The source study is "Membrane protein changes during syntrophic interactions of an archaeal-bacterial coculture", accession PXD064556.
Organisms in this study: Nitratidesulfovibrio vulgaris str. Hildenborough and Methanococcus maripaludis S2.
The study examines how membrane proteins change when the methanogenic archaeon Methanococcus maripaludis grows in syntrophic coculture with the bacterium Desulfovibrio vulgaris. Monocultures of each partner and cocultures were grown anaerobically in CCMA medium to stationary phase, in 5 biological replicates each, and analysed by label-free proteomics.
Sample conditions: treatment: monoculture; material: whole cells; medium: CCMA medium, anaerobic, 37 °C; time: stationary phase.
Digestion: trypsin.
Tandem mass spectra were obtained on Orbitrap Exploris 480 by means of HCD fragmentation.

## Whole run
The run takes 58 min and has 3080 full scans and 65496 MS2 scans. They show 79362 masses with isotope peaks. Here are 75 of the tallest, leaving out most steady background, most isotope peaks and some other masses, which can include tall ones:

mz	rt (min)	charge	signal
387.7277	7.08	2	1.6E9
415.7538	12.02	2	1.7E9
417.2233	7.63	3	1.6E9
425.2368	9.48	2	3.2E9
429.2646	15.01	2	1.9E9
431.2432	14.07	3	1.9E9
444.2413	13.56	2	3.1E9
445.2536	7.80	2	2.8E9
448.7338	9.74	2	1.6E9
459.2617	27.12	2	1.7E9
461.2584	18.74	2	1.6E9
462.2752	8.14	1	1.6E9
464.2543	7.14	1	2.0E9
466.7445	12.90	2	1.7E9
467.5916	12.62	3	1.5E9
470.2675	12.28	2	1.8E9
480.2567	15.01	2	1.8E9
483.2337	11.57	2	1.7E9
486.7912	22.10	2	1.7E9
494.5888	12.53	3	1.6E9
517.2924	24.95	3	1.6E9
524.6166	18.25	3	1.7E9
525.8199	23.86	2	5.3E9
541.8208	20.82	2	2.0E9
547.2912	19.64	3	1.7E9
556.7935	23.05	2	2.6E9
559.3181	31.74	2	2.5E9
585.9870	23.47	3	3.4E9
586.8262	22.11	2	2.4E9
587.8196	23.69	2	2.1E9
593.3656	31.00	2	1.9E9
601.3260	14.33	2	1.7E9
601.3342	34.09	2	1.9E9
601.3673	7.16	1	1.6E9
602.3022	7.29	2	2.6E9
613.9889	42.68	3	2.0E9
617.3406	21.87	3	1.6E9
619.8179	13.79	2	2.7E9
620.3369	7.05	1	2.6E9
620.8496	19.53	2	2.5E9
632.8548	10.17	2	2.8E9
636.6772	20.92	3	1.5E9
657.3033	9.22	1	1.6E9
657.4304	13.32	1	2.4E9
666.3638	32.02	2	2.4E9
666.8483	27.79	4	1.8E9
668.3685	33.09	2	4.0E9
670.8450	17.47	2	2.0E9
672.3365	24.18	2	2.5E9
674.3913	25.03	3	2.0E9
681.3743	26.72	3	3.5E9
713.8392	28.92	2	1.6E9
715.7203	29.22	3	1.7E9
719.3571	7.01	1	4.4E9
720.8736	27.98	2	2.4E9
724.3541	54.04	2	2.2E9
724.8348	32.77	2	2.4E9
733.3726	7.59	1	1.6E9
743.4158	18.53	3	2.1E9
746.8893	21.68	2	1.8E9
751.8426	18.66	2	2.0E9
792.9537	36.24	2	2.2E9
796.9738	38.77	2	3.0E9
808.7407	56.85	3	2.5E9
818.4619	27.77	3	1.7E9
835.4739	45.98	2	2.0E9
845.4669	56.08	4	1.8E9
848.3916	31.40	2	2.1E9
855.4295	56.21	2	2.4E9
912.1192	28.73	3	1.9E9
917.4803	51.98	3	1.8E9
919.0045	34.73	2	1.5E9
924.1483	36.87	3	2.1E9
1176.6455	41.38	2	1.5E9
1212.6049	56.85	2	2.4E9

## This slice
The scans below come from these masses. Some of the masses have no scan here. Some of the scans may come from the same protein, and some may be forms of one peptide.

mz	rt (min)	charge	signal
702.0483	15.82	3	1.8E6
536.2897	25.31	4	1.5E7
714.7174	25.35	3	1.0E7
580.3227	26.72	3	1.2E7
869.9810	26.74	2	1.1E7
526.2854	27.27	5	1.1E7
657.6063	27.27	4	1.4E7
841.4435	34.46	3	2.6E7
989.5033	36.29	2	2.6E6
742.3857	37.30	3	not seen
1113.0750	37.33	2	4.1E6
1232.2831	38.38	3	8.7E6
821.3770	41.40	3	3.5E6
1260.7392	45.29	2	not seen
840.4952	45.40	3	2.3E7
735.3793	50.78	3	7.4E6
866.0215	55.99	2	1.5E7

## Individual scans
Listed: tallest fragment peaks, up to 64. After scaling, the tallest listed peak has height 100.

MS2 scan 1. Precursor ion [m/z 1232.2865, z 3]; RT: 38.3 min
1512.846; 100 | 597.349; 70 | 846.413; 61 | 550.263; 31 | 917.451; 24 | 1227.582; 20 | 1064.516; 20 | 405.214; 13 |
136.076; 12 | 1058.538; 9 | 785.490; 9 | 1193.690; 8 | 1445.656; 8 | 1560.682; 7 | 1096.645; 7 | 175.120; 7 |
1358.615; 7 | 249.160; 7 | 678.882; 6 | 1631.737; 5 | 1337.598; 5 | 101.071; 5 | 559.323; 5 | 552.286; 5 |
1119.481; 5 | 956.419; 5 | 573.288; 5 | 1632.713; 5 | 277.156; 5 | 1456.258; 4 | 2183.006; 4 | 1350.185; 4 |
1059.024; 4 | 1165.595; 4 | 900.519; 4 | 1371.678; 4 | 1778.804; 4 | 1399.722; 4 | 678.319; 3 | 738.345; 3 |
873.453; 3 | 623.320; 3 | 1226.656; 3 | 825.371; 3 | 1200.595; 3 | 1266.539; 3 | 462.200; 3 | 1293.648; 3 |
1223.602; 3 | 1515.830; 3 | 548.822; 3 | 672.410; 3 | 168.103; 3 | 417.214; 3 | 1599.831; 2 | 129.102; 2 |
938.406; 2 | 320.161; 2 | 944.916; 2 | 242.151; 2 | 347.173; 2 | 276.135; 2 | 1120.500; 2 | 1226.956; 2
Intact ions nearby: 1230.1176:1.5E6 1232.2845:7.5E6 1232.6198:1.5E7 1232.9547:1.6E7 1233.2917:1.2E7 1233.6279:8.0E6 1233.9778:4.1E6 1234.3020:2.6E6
Shortlist: no confident match

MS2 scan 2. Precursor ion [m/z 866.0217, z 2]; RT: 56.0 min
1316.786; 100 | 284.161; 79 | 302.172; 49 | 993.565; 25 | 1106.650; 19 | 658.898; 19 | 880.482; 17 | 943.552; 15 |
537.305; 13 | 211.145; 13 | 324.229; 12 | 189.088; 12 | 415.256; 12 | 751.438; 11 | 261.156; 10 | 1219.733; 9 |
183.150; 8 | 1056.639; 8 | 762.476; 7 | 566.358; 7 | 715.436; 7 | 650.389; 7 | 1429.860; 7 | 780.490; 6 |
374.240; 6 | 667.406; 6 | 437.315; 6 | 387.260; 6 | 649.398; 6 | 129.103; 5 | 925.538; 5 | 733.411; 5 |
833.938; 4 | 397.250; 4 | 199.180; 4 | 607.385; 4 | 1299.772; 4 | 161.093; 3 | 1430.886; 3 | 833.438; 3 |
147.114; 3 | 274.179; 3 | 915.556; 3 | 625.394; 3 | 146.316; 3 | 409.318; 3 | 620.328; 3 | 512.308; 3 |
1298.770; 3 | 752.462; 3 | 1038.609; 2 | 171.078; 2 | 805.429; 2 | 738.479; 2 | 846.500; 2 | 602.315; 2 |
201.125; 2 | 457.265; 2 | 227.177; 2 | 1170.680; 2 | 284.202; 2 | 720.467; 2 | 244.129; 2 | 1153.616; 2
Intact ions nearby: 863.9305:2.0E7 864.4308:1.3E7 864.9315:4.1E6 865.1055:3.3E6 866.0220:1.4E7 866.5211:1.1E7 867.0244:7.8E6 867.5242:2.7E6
Shortlist: {"TSILPLLLETLYINK": 0.99}
Fragment annotation: 129.103 is y1-H2O, 147.114 is y1, 161.093 is a2, 171.078 is b2-H2O, 183.150 is internal-LP-CO, 189.088 is b2, 199.180 is internal-IL-CO, 201.125 is internal-SI, 211.145 is internal-LP, 227.177 is internal-IL, 244.129 is y2-NH3, 261.156 is y2, 274.179 is a3, 284.161 is b3-H2O, 302.172 is b3, 324.229 is internal-ILP, 374.240 is y3, 387.260 is a4, 415.256 is b4, 437.315 is internal-ILPL, 457.265 is internal-LLET, 512.308 is b5, 537.305 is y4, 566.358 is internal-PLLLE, 607.385 is b6-H2O, 625.394 is b6, 650.389 is y5, 658.898 is y11++, 667.406 is internal-PLLLET, 715.436 is y12++, 720.467 is b7-H2O, 738.479 is b7, 751.438 is y6, 880.482 is y7, 993.565 is y8, 1106.650 is y9, 1219.733 is y10, 1298.770 is y11-H2O, 1299.772 is y11-H2O iso1, 1316.786 is y11, 1429.860 is y12

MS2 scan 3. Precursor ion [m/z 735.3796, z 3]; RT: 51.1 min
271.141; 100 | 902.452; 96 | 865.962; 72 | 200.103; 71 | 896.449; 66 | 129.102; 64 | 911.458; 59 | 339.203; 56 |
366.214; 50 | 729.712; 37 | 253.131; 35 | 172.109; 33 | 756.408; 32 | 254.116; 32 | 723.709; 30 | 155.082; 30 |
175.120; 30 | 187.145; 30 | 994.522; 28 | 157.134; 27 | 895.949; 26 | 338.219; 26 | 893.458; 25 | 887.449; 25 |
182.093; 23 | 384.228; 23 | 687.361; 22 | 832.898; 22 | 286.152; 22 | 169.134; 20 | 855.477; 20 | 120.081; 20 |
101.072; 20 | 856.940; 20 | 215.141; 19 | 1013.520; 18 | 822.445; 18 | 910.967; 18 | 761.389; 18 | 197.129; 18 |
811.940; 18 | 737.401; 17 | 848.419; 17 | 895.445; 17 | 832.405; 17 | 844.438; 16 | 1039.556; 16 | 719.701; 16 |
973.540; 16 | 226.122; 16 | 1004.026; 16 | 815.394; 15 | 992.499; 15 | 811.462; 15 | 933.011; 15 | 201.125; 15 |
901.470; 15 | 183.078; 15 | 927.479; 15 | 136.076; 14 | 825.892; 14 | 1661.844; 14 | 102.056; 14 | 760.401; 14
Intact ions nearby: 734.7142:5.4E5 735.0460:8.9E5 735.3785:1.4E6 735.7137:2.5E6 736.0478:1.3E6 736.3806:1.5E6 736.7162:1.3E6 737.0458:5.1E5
Shortlist: unknown

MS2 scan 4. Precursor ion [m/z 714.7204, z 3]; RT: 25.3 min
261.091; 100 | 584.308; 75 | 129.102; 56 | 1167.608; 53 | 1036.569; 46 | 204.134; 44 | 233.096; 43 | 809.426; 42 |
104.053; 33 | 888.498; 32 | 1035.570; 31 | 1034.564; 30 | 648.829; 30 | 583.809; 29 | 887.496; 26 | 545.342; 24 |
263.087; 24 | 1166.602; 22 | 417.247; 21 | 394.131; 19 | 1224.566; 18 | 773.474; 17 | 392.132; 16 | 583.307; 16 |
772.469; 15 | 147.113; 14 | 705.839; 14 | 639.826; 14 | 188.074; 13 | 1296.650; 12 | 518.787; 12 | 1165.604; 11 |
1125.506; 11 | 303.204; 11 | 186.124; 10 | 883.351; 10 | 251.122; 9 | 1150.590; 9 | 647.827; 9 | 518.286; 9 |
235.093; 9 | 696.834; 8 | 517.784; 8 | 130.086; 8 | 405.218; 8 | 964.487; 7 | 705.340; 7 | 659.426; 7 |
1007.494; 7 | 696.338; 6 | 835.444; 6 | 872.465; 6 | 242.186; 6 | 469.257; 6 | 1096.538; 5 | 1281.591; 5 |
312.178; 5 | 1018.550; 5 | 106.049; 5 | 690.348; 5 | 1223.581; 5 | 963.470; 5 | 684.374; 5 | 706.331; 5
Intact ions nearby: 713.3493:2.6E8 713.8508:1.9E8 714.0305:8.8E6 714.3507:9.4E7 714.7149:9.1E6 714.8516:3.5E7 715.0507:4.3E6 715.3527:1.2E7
Shortlist: {"VDEKDYIEVLKPASIEHR via the M+1 peak": 0.45, "IIGDVTSEHKGVLM[Oxidation]ETIVGK": 0.15}
Fragment annotation under the best match: 312.178 is y2, 405.218 is y7++, 469.257 is y8++, 809.426 is y7, 835.444 is y14++

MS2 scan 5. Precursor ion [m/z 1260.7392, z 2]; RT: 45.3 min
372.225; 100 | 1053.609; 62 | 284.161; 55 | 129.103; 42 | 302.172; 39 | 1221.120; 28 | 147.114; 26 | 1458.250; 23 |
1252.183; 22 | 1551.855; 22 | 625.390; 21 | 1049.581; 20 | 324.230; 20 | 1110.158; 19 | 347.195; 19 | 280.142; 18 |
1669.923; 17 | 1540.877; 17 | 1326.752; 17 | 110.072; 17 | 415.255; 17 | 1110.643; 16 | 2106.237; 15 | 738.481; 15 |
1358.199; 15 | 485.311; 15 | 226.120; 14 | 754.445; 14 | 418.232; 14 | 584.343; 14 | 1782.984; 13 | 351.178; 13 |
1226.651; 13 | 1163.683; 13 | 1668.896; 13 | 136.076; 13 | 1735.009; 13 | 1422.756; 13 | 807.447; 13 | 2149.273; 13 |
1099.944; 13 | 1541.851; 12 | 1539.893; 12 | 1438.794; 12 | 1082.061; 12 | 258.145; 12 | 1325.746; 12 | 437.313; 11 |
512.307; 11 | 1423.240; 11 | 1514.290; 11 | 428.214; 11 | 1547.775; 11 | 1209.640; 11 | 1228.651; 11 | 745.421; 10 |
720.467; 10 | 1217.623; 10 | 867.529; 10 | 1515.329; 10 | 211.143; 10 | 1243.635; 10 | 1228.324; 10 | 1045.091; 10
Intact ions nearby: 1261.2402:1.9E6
Shortlist: {"TSILPLLLETLYINKHNALPQK via the M+1 peak": 0.99}
Fragment annotation: 110.072 is imm H, 129.103 is y1-H2O, 136.076 is imm Y, 147.114 is y1, 258.145 is y2-NH3, 284.161 is b3-H2O, 302.172 is b3, 324.230 is internal-ILP, 372.225 is y3, 415.255 is b4, 437.313 is internal-ILPL, 485.311 is y4, 512.307 is b5, 625.390 is b6, 720.467 is b7-H2O, 738.481 is b7, 807.447 is y7, 1049.581 is y9, 1325.746 is y11, 1326.752 is y11 iso1, 1438.794 is y12, 1539.893 is y13, 1668.896 is y14

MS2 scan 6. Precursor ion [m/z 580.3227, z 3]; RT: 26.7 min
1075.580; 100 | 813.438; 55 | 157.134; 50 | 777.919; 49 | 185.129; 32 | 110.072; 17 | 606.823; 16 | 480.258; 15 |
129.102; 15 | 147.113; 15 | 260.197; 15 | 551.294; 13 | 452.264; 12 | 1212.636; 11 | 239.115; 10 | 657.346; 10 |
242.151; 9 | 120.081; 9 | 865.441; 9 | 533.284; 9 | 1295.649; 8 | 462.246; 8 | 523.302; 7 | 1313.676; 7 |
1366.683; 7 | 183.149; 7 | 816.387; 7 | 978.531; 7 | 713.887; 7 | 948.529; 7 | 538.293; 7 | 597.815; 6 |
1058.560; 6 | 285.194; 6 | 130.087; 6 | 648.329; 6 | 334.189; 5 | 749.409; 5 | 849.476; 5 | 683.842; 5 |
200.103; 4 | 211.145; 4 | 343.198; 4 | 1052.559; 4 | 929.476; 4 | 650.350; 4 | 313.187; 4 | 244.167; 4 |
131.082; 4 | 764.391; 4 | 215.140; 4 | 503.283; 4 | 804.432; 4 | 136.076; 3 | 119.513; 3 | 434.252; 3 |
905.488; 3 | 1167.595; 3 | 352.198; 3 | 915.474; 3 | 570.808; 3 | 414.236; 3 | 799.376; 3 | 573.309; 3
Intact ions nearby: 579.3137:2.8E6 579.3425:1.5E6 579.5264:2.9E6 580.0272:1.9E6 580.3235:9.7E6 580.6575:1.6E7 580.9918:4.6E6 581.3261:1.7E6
Shortlist: {"IAGAITHPLTNFNEIK": 0.99}
Fragment annotation: 110.072 is imm H, 120.081 is imm F, 129.102 is y1-H2O, 130.087 is y1-NH3, 147.113 is y1, 157.134 is a2, 183.149 is internal-PL-CO, 185.129 is b2, 200.103 is internal-AGA, 211.145 is internal-PL, 215.140 is internal-IT, 239.115 is internal-TH, 242.151 is b3, 260.197 is y2, 285.194 is a4, 313.187 is b4, 334.189 is internal-ITH-H2O, 343.198 is internal-GAIT, 352.198 is internal-ITH, 503.283 is y4, 538.293 is y9++, 597.815 is y10-H2O++, 606.823 is y10++, 650.350 is y5, 657.346 is y11++, 713.887 is y12++, 749.409 is y13++, 764.391 is y6, 777.919 is y14++, 804.432 is y15-H2O++, 813.438 is y15++, 865.441 is y7, 978.531 is y8, 1058.560 is y9-NH3, 1075.580 is y9, 1212.636 is y10, 1313.676 is y11

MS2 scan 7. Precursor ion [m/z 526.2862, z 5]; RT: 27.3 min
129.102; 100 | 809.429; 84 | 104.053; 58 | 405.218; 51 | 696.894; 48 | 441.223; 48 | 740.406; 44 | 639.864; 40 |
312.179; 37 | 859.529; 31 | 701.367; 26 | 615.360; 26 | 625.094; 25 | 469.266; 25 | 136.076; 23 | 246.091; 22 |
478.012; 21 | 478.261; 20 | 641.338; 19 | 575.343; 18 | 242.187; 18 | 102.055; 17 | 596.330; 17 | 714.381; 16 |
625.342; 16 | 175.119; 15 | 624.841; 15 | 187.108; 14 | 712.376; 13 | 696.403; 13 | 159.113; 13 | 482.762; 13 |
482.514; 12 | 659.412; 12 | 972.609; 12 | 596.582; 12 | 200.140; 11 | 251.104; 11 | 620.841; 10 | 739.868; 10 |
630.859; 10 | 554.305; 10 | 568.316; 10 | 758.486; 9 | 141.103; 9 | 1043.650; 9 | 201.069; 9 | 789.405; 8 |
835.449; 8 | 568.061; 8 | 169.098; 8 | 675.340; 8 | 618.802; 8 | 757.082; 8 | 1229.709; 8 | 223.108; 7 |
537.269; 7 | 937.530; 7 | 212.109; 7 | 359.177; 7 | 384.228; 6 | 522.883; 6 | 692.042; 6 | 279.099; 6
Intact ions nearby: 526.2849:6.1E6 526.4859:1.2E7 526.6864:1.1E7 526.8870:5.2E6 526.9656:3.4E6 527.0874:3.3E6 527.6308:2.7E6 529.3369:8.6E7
Shortlist: {"MNLKVDEKDYIEVLKPASIEHR": 0.99}
Fragment annotation: 102.055 is imm E, 104.053 is imm M, 136.076 is imm Y, 141.103 is internal-PA-CO, 169.098 is internal-PA, 175.119 is y1, 212.109 is y3-H2O++, 242.187 is internal-LK, 246.091 is b2, 251.104 is internal-DY-CO, 279.099 is internal-DY, 312.179 is y2, 359.177 is b3, 384.228 is internal-KPAS, 405.218 is y7++, 441.223 is y3, 469.266 is y8++, 522.883 is precursor-NH3^5, 537.269 is b9++, 554.305 is y4, 575.343 is y10++, 618.802 is b10++, 630.859 is y11-H2O++, 639.864 is y11++, 641.338 is y5, 675.340 is b11++, 692.042 is b18+++, 696.403 is y12++, 701.367 is b6, 712.376 is y6, 714.381 is y18+++, 739.868 is b12++, 757.082 is y19+++, 789.405 is b13++, 809.429 is y7, 835.449 is y14++, 937.530 is y8
Further peaks fit a co-eluting peptide: VSYGEAITVEALAKK/3 at m/z 526.97, with 187.108 is b2, 659.412 is y6, 859.529 is y8, 972.609 is y9, 1043.650 is y10, 1229.709 is y12

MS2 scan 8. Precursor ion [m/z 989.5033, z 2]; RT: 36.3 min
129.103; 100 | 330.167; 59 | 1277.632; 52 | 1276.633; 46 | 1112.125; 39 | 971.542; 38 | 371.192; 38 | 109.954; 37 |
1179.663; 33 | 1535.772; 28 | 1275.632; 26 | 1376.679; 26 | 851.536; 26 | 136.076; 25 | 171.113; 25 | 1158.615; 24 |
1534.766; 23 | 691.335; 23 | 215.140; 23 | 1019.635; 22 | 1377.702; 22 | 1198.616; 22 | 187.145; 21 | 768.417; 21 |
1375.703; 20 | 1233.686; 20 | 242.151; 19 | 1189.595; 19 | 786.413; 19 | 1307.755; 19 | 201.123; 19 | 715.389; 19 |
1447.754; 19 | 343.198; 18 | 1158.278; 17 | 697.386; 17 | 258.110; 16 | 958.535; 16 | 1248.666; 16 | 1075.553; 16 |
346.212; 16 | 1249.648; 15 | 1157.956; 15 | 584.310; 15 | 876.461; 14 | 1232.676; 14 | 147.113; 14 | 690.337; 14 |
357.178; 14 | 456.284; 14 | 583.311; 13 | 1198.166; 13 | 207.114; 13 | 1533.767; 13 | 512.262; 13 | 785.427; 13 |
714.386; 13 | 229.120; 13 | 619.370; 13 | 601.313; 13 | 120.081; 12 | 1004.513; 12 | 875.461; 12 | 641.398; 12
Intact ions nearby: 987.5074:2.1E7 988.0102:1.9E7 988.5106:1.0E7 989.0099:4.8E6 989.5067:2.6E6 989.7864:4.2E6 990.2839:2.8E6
Shortlist: unassigned

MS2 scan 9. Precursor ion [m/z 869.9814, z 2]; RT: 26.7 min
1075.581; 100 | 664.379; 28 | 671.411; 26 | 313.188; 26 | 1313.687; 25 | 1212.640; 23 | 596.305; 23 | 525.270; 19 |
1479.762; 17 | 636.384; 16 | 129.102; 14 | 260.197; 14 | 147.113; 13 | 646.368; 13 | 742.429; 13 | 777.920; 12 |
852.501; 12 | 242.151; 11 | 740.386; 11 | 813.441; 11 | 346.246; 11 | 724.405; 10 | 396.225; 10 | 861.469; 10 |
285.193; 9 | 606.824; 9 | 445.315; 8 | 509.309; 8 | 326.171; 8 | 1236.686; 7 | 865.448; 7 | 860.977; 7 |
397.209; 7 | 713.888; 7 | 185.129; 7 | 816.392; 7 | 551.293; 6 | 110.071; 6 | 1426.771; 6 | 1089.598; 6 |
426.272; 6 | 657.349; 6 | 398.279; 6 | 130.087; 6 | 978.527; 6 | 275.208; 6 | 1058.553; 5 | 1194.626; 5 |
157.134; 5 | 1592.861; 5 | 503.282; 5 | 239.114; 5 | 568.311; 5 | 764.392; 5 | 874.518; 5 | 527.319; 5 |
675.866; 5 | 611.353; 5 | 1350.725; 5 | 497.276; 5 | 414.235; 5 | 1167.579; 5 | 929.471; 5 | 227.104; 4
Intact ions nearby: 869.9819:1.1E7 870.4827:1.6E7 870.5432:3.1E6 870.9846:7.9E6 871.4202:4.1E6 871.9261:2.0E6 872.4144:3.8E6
Same neutral mass as scan 6, in a different charge state and at about the same time. Recurring here: that scan's y9, y10, y10++, y11, y11++, y12++, y14++ and y15++.
Shortlist: {"IAGAITHPLTNFNEIK": 0.99}
Fragment annotation: 110.071 is imm H, 129.102 is y1-H2O, 130.087 is y1-NH3, 147.113 is y1, 157.134 is a2, 185.129 is b2, 239.114 is internal-TH, 242.151 is b3, 260.197 is y2, 285.193 is a4, 313.188 is b4, 398.279 is a5, 426.272 is b5, 503.282 is y4, 509.309 is b6-H2O, 527.319 is b6, 606.824 is y10++, 636.384 is a7, 646.368 is b7-H2O, 657.349 is y11++, 664.379 is b7, 675.866 is b13++, 713.888 is y12++, 740.386 is b14++, 764.392 is y6, 777.920 is y14++, 813.441 is y15++, 860.977 is precursor-H2O++, 861.469 is precursor-NH3++, 865.448 is y7, 874.518 is b9, 978.527 is y8, 1058.553 is y9-NH3, 1075.581 is y9, 1089.598 is b11, 1194.626 is y10-H2O, 1212.640 is y10, 1236.686 is b12, 1313.687 is y11, 1350.725 is b13, 1426.771 is y12, 1479.762 is b14, 1592.861 is b15

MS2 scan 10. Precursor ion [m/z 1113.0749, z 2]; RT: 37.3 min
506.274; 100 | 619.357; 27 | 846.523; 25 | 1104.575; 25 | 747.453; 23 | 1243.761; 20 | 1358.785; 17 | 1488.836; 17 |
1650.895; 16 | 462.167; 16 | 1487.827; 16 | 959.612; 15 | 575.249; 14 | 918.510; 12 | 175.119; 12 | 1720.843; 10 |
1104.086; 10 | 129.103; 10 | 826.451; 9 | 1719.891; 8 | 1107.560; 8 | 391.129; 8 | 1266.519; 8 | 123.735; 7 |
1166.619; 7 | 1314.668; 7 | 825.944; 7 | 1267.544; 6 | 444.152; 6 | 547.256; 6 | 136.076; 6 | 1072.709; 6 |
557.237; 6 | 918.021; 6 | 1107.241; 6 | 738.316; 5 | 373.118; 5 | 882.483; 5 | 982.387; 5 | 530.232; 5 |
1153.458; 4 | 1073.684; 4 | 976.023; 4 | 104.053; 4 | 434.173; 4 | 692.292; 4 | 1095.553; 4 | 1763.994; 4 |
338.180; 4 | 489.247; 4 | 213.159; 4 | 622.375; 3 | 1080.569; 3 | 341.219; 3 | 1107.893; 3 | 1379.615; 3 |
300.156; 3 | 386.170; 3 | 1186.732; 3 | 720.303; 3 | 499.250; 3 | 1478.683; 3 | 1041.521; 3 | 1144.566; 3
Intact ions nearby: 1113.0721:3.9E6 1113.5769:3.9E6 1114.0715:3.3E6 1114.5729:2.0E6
Shortlist: {"SGMDALYEDGNLIVKIPAYR": 0.99}
Fragment annotation: 104.053 is imm M, 136.076 is imm Y, 175.119 is y1, 213.159 is internal-IV, 300.156 is internal-DAL, 338.180 is y2, 341.219 is internal-NLI, 373.118 is b4-H2O, 391.129 is b4, 434.173 is a5, 444.152 is b5-H2O, 462.167 is b5, 489.247 is y4-NH3, 506.274 is y4, 547.256 is a6, 557.237 is b6-H2O, 575.249 is b6, 619.357 is y5, 622.375 is y11++, 720.303 is b7-H2O, 738.316 is b7, 747.453 is y6, 825.944 is y14++, 826.451 is y14++ iso1, 846.523 is y7, 882.483 is y15++, 918.021 is y16++, 959.612 is y8, 982.387 is b9, 1072.709 is y9, 1104.575 is precursor-NH3++, 1153.458 is b11, 1186.732 is y10, 1243.761 is y11, 1266.519 is b12, 1358.785 is y12, 1379.615 is b13, 1478.683 is b14, 1487.827 is y13, 1488.836 is y13 iso1, 1650.895 is y14, 1719.891 is b16, 1763.994 is y15

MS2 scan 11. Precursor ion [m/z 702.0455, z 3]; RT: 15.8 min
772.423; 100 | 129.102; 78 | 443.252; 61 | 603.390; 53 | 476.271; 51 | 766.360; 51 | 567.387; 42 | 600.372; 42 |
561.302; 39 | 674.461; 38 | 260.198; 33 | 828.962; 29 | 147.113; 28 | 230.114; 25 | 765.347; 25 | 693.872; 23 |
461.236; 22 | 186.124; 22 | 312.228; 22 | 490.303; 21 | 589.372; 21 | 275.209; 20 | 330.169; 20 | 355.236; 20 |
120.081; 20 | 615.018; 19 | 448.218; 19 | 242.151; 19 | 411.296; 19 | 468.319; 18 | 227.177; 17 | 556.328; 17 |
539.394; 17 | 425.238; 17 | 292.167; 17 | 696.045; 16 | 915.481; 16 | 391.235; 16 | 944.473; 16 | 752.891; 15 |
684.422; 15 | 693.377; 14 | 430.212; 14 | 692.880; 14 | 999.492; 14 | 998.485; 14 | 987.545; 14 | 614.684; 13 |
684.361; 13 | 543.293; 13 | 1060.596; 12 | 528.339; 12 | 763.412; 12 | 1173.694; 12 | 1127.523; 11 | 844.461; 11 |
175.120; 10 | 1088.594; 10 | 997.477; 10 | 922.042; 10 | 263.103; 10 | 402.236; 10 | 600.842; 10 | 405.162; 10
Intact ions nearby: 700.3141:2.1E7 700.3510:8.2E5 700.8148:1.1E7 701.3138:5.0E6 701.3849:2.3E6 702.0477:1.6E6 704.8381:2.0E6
Shortlist: {"FDGKLPSVATTGSKDPVEKK": 0.90}
Fragment annotation: 120.081 is imm F, 129.102 is y1-H2O, 147.113 is y1, 263.103 is b2, 275.209 is y2, 430.212 is b4-H2O, 448.218 is b4, 543.293 is b5-H2O, 561.302 is b5, 600.372 is y5, 614.684 is y18+++, 615.018 is y18+++ iso1, 696.045 is precursor-H2O+++, 752.891 is b15++, 763.412 is y15-H2O++, 772.423 is y15++, 828.962 is y16++, 844.461 is b8, 987.545 is y9, 1088.594 is y10

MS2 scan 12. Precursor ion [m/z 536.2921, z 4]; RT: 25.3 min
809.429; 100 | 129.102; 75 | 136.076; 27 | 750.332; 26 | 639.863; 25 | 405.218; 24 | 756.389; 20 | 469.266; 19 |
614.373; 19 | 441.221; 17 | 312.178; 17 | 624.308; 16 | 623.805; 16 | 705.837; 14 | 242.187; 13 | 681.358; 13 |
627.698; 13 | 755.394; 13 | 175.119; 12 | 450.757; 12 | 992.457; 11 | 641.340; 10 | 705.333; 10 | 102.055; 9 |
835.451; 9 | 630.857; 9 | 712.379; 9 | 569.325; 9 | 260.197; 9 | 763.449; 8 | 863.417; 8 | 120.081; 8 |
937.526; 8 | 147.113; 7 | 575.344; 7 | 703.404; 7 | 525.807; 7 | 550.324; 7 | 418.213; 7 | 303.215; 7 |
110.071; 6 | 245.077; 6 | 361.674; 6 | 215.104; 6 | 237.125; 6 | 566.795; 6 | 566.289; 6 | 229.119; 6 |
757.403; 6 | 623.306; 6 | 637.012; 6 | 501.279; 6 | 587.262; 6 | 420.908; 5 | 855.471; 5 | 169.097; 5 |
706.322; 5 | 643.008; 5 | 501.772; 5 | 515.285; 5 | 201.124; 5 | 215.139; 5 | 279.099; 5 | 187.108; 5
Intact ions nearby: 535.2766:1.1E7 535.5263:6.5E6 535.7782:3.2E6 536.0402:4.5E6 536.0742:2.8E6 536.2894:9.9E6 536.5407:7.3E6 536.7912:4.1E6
Shortlist: {"VDEKDYIEVLKPASIEHR via the M+1 peak": 0.99}
Fragment annotation: 102.055 is imm E, 110.071 is imm H, 136.076 is imm Y, 169.097 is internal-PA, 175.119 is y1, 187.108 is a2, 201.124 is internal-SI, 215.104 is b2, 229.119 is internal-EV, 242.187 is internal-LK, 245.077 is internal-DE, 279.099 is internal-DY, 312.178 is y2, 405.218 is y7++, 441.221 is y3, 469.266 is y8++, 525.807 is y9++, 575.344 is y10++, 624.308 is y5-NH3, 630.857 is y11-H2O++, 639.863 is y11++, 641.340 is y5, 681.358 is y17+++, 712.379 is y6, 750.332 is b6, 809.429 is y7, 835.451 is y14++, 863.417 is b7, 937.526 is y8, 992.457 is b8

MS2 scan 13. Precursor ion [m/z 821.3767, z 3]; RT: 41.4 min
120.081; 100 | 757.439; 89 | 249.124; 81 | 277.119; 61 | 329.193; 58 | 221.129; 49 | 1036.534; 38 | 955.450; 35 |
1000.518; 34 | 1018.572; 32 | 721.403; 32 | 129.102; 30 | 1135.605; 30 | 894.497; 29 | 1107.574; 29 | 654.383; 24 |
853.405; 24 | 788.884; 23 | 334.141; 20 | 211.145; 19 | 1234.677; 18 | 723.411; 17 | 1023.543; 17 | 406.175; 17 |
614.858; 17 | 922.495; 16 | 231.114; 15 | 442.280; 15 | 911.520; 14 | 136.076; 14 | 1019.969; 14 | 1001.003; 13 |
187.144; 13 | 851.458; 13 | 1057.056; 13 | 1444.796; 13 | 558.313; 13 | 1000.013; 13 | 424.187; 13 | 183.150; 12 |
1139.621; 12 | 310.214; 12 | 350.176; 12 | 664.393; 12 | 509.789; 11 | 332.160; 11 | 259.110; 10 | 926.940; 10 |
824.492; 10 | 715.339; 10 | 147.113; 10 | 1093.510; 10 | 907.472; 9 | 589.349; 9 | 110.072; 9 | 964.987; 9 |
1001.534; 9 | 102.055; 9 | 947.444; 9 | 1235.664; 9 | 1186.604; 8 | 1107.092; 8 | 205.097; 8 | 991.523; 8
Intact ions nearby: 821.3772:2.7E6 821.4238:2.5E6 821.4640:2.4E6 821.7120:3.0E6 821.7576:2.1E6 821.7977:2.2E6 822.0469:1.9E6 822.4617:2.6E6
Shortlist: {"EFFEGFEFENYEHPAFIPGR": 0.99}
Fragment annotation: 102.055 is a1, 110.072 is imm H, 120.081 is imm F, 136.076 is imm Y, 183.150 is internal-IP-CO, 205.097 is internal-GF, 211.145 is internal-IP, 249.124 is a2, 259.110 is b2-H2O, 277.119 is b2, 329.193 is y3, 334.141 is internal-FEG, 406.175 is b3-H2O, 424.187 is b3, 442.280 is y4, 589.349 is y5, 715.339 is y12++, 757.439 is y7, 788.884 is y13++, 853.405 is y14++, 894.497 is y8, 926.940 is y15++, 955.450 is y16++, 1019.969 is y17++, 1023.543 is y9, 1093.510 is y18++, 1186.604 is y10
Further peaks fit a co-eluting peptide: GHKIEGVPSLPLVVNAEFESLVK/3 at m/z 821.46, with 147.113 is y1, 721.403 is b7, 851.458 is y7, 922.495 is y8, 1018.572 is b10, 1036.534 is y9, 1135.605 is y10, 1234.677 is y11

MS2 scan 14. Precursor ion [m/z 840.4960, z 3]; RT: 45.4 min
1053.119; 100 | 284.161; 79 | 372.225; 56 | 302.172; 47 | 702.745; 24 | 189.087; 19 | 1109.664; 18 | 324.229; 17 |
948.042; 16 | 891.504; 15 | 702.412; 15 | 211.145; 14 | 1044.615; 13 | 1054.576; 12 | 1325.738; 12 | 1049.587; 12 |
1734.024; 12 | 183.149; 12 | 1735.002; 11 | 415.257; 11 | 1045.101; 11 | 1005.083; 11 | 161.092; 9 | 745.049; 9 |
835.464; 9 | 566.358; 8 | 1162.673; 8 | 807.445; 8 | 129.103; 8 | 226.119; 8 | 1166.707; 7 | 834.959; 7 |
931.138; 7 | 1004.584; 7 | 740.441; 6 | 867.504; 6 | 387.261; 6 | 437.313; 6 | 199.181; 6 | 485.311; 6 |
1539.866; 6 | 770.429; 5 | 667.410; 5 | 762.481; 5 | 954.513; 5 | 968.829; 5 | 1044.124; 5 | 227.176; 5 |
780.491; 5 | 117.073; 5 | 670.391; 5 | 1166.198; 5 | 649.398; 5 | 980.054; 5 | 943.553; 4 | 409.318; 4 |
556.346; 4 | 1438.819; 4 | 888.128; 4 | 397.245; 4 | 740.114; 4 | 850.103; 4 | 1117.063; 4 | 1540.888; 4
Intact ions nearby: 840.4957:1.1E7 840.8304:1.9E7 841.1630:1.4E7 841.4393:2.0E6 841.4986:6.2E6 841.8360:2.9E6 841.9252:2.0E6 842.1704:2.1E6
Against scan 2, the neutral mass is about 788.44 Da heavier. Shared peaks include scan 2's b2, b3 and b4. Moved by the same mass: scan 2's y2 to 1049.587 (y9 here), y3 to 1162.673 (y10 here), y4 to 1325.738 (y11 here), y5 to 1438.819 (y12 here), y6 to 1539.866 (y13 here).
Shortlist: {"TSILPLLLETLYINKHNALPQK": 0.99}
Fragment annotation: 129.103 is y1-H2O, 161.092 is a2, 183.149 is internal-LP-CO, 189.087 is b2, 199.181 is internal-IL-CO, 211.145 is internal-LP, 226.119 is internal-PQ, 227.176 is internal-IL, 284.161 is b3-H2O, 302.172 is b3, 324.229 is internal-ILP, 372.225 is y3, 387.261 is a4, 397.245 is b4-H2O, 415.257 is b4, 437.313 is internal-ILPL, 485.311 is y4, 556.346 is y5, 566.358 is internal-PLLLE, 670.391 is y6, 807.445 is y7, 834.959 is y14++, 835.464 is y14++ iso1, 891.504 is y15++, 948.042 is y16++, 1004.584 is y17++, 1005.083 is y17++ iso1, 1049.587 is y9, 1053.119 is y18++, 1109.664 is y19++, 1162.673 is y10, 1166.198 is y20++, 1166.707 is y20++ iso1, 1325.738 is y11, 1438.819 is y12, 1539.866 is y13

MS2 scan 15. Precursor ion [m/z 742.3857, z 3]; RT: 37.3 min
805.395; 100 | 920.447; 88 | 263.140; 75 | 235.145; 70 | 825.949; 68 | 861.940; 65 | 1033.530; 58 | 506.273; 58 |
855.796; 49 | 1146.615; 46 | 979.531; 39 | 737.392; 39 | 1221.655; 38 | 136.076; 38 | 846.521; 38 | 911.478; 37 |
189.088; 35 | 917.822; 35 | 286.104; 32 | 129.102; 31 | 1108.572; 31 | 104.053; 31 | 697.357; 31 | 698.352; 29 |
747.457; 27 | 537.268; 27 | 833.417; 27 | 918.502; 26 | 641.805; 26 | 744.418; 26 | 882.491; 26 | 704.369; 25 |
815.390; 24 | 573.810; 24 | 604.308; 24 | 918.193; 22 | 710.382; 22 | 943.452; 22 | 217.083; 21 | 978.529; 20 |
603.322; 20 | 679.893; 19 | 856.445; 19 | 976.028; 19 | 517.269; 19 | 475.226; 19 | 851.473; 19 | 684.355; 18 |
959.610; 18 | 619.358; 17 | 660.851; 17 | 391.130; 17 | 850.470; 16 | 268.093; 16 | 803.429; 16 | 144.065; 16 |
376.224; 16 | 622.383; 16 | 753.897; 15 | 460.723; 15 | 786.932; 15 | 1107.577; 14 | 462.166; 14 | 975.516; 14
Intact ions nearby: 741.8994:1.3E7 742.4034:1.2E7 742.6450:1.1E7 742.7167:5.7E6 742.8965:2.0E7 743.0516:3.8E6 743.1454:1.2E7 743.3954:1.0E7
The same neutral mass as scan 10, in a different charge state and at about the same time. The peaks in common include scan 10's y4, y5, y6, y7, y8, y11++, y14++ and y15++.
Shortlist: {"SGMDALYEDGNLIVKIPAYR": 0.99}
Fragment annotation: 104.053 is imm M, 136.076 is imm Y, 391.130 is b4, 462.166 is b5, 506.273 is y4, 619.358 is y5, 622.383 is y11++, 679.893 is y12++, 744.418 is y13++, 747.457 is y6, 825.949 is y14++, 846.521 is y7, 882.491 is y15++, 959.610 is y8, 975.516 is y17++
Further peaks fit a co-eluting peptide: DTSVTIRHGEEGIVDLVILSETKEGNR/4 at m/z 742.65, with 217.083 is b2, 475.226 is y4, 603.322 is y5, 704.369 is y6, 833.417 is y7, 920.447 is y8, 1033.530 is y9, 1146.615 is y10

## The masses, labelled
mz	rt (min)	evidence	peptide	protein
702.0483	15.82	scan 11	FDGKLPSVATTGSKDPVEKK	pheT
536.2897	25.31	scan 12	VDEKDYIEVLKPASIEHR via the M+1 peak	pheT
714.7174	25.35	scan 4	VDEKDYIEVLKPASIEHR via the M+1 peak (only a guess)	pheT, if the peptide is right
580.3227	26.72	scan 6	IAGAITHPLTNFNEIK	pheT
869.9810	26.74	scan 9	IAGAITHPLTNFNEIK	pheT
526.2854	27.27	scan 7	MNLKVDEKDYIEVLKPASIEHR	pheT
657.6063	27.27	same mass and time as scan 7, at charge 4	MNLKVDEKDYIEVLKPASIEHR	pheT
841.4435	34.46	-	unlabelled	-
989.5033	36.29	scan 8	unlabelled	-
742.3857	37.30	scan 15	SGMDALYEDGNLIVKIPAYR	pheT
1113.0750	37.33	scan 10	SGMDALYEDGNLIVKIPAYR	pheT
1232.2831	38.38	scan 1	unlabelled	-
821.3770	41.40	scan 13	EFFEGFEFENYEHPAFIPGR	pheT
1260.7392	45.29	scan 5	TSILPLLLETLYINKHNALPQK via the M+1 peak	pheT
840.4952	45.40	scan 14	TSILPLLLETLYINKHNALPQK	pheT
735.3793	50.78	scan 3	unlabelled	-
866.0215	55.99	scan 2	TSILPLLLETLYINK	pheT

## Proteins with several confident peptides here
- Scans 2, 5, 6, 7, 9, 10, 11, 12, 13, 14 and 15: 8 peptides of Phenylalanine--tRNA ligase beta subunit (pheT, Q6LXU2). These scans cover residues 308-327, 349-368, 399-420, 424-445, 472-487 and 496-515 of its 554 residues. Scan 4 may belong here too.